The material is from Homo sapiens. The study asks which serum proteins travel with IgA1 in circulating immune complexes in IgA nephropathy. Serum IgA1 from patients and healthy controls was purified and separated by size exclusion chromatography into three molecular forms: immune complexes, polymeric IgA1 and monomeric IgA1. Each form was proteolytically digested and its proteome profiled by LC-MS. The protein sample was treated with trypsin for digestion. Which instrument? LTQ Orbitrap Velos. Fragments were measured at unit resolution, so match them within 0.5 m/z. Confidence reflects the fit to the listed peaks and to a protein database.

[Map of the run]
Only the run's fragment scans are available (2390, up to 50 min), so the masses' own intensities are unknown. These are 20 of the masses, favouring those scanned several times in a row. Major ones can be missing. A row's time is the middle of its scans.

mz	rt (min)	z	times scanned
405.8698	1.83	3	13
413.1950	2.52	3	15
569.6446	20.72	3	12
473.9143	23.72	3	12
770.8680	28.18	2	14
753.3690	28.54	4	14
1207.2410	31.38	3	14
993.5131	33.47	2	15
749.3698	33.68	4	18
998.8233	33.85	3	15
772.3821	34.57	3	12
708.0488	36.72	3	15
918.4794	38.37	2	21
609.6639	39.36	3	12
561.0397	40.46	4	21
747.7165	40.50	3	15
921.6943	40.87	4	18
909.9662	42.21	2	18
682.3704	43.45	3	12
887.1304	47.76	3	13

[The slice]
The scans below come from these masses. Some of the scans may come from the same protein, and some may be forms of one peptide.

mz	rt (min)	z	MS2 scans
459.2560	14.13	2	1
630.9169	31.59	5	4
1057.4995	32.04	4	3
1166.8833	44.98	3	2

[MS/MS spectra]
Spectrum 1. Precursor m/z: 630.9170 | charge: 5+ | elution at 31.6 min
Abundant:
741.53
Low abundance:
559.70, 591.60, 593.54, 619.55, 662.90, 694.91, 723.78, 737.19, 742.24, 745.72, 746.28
Marked peaks: nothing assigned
Peptide: GMADQDGLKPTIDKPSEDSPPLEMLGPRR 60%
From: Inter-alpha-trypsin inhibitor heavy chain H1 (ITIH1, P19827), if the peptide is right

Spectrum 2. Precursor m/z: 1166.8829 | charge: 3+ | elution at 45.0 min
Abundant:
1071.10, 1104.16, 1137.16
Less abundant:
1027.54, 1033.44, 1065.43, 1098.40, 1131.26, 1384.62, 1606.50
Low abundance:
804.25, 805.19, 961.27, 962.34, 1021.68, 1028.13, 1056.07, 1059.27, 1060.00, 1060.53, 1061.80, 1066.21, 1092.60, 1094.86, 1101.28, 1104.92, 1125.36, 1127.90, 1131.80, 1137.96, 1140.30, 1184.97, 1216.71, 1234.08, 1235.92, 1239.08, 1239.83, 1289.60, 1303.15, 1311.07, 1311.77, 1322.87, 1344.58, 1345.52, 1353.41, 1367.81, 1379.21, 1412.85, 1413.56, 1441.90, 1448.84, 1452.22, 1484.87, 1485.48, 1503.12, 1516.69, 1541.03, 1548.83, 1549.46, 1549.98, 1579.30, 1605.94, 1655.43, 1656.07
Marked peaks:
| m/z | ion |
|---|---|
| 1104.16 | b19^2+ |
| 1137.16 | b30^3+ |
| 1071.10 | b28^3+ |
| 1098.40 | b29-H2O^3+ or y20-NH3^2+ |
| 1384.62 | b23^2+ |
| 1606.50 | b28^2+ |
| 1033.44 | b27^3+ |
| 1549.46 | b27^2+ |
| 1656.07 | b29^2+ |
| 1311.07 | b22^2+ |
| 1056.07 | y19^2+ |
| 1579.30 | y28^2+ |
| 1441.90 | b25^2+ |
| 1448.84 | y26^2+ |
Peptide: NVQFNYPHTSVTDVTQNNFHNYFGGSEIVVA 90%
From: Inter-alpha-trypsin inhibitor heavy chain H2 (ITIH2, P19823)

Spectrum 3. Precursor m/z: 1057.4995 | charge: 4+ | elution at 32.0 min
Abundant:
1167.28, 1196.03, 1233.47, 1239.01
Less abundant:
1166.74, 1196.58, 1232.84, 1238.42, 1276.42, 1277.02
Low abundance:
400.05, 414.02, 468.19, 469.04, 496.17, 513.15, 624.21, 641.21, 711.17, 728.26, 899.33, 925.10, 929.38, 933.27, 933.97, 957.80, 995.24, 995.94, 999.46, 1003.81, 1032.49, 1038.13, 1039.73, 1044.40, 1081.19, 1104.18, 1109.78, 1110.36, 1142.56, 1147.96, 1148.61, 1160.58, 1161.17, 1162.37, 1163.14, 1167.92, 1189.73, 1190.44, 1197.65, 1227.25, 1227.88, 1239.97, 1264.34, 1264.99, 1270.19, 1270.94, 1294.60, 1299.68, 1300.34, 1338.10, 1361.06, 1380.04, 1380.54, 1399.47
Marked peaks:
| m/z | ion |
|---|---|
| 1196.03 | y33^3+ |
| 1239.01 | y34^3+ |
| 1276.42 | y35^3+ |
| 1166.74 | y32^3+ |
| 1300.34 | y36^3+ |
| 1147.96 | y31^3+ |
| 513.15 | b5 |
| 624.21 | b6-NH3 |
| 641.21 | b6 |
| 711.17 | b7-NH3 |
| 728.26 | b7 |
| 899.33 | b9 |
| 496.17 | b5-NH3 |
| 400.05 | b4 |
Peptide: VDNALQSGNSQESVTEQDSKDSTYSLSSTLTLSKADYEK with an M+1 precursor 90%
From: Immunoglobulin kappa constant (IGKC, P01834) (or a close relative)

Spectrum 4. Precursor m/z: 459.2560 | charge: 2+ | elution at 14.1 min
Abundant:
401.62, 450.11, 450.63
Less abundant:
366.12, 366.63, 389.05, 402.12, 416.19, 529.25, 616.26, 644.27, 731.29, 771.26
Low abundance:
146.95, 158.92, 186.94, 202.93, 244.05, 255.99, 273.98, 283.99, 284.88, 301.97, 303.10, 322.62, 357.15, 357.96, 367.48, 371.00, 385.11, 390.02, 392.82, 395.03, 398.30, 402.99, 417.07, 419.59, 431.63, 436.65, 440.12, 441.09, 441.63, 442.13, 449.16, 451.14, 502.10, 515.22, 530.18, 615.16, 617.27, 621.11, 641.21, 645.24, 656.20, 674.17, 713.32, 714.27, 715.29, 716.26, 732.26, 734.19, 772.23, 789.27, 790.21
Marked peaks:
| m/z | ion |
|---|---|
| 450.11 | precursor-H2O^2+ |
| 401.62 | y7^2+ |
| 366.12 | y6^2+ |
| 616.26 | y5 |
| 771.26 | b7 |
| 731.29 | y6 |
| 416.19 | y3 |
| 283.99 | b3-H2O |
| 515.22 | y4 |
| 772.23 | b7 isotope |
| 186.94 | b2 |
| 732.26 | y6 isotope |
| 301.97 | b3 |
| 158.92 | a2 |
| 303.10 | y2 |
| 273.98 | a3 |
| 617.27 | y5 isotope |
| 502.10 | b5 |
| 417.07 | y3 isotope |
| 146.95 | y1 |
| 714.27 | y6-NH3 |
| 713.32 | y6-H2O |
| 615.16 | b6 |
Peptide: DADTVLRK 65%; alternatively DDATVLRK 10%
These differ by one swap of neighbours.

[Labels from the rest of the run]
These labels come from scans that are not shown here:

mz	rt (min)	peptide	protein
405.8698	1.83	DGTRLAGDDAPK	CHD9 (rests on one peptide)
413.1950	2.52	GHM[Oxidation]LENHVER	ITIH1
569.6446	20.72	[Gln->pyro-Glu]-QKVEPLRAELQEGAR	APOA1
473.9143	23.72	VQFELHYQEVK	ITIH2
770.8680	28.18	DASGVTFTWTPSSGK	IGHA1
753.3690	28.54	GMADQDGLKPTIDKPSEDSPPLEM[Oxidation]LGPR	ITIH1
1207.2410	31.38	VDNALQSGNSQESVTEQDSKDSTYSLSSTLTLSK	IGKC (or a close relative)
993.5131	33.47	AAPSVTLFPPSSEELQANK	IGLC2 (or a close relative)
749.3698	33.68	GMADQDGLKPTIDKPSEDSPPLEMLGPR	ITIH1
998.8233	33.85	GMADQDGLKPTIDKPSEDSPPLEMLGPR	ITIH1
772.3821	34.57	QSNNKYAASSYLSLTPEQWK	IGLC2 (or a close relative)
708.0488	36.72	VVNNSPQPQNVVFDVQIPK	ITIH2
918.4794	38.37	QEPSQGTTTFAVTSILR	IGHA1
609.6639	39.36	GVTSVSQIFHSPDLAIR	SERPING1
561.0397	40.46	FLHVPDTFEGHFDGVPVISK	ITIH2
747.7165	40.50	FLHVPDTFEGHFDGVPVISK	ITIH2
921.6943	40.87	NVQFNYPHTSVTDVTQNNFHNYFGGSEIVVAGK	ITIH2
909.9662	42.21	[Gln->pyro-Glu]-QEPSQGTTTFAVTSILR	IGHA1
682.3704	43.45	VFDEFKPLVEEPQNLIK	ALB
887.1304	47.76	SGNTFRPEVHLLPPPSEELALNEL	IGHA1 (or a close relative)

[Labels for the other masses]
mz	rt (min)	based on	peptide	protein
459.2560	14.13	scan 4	DADTVLRK (uncertain)	-
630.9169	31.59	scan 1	GMADQDGLKPTIDKPSEDSPPLEMLGPRR (uncertain)	ITIH1, if the peptide is right
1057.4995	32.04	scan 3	VDNALQSGNSQESVTEQDSKDSTYSLSSTLTLSKADYEK with an M+1 precursor	IGKC (or a close relative)
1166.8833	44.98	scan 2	NVQFNYPHTSVTDVTQNNFHNYFGGSEIVVA	ITIH2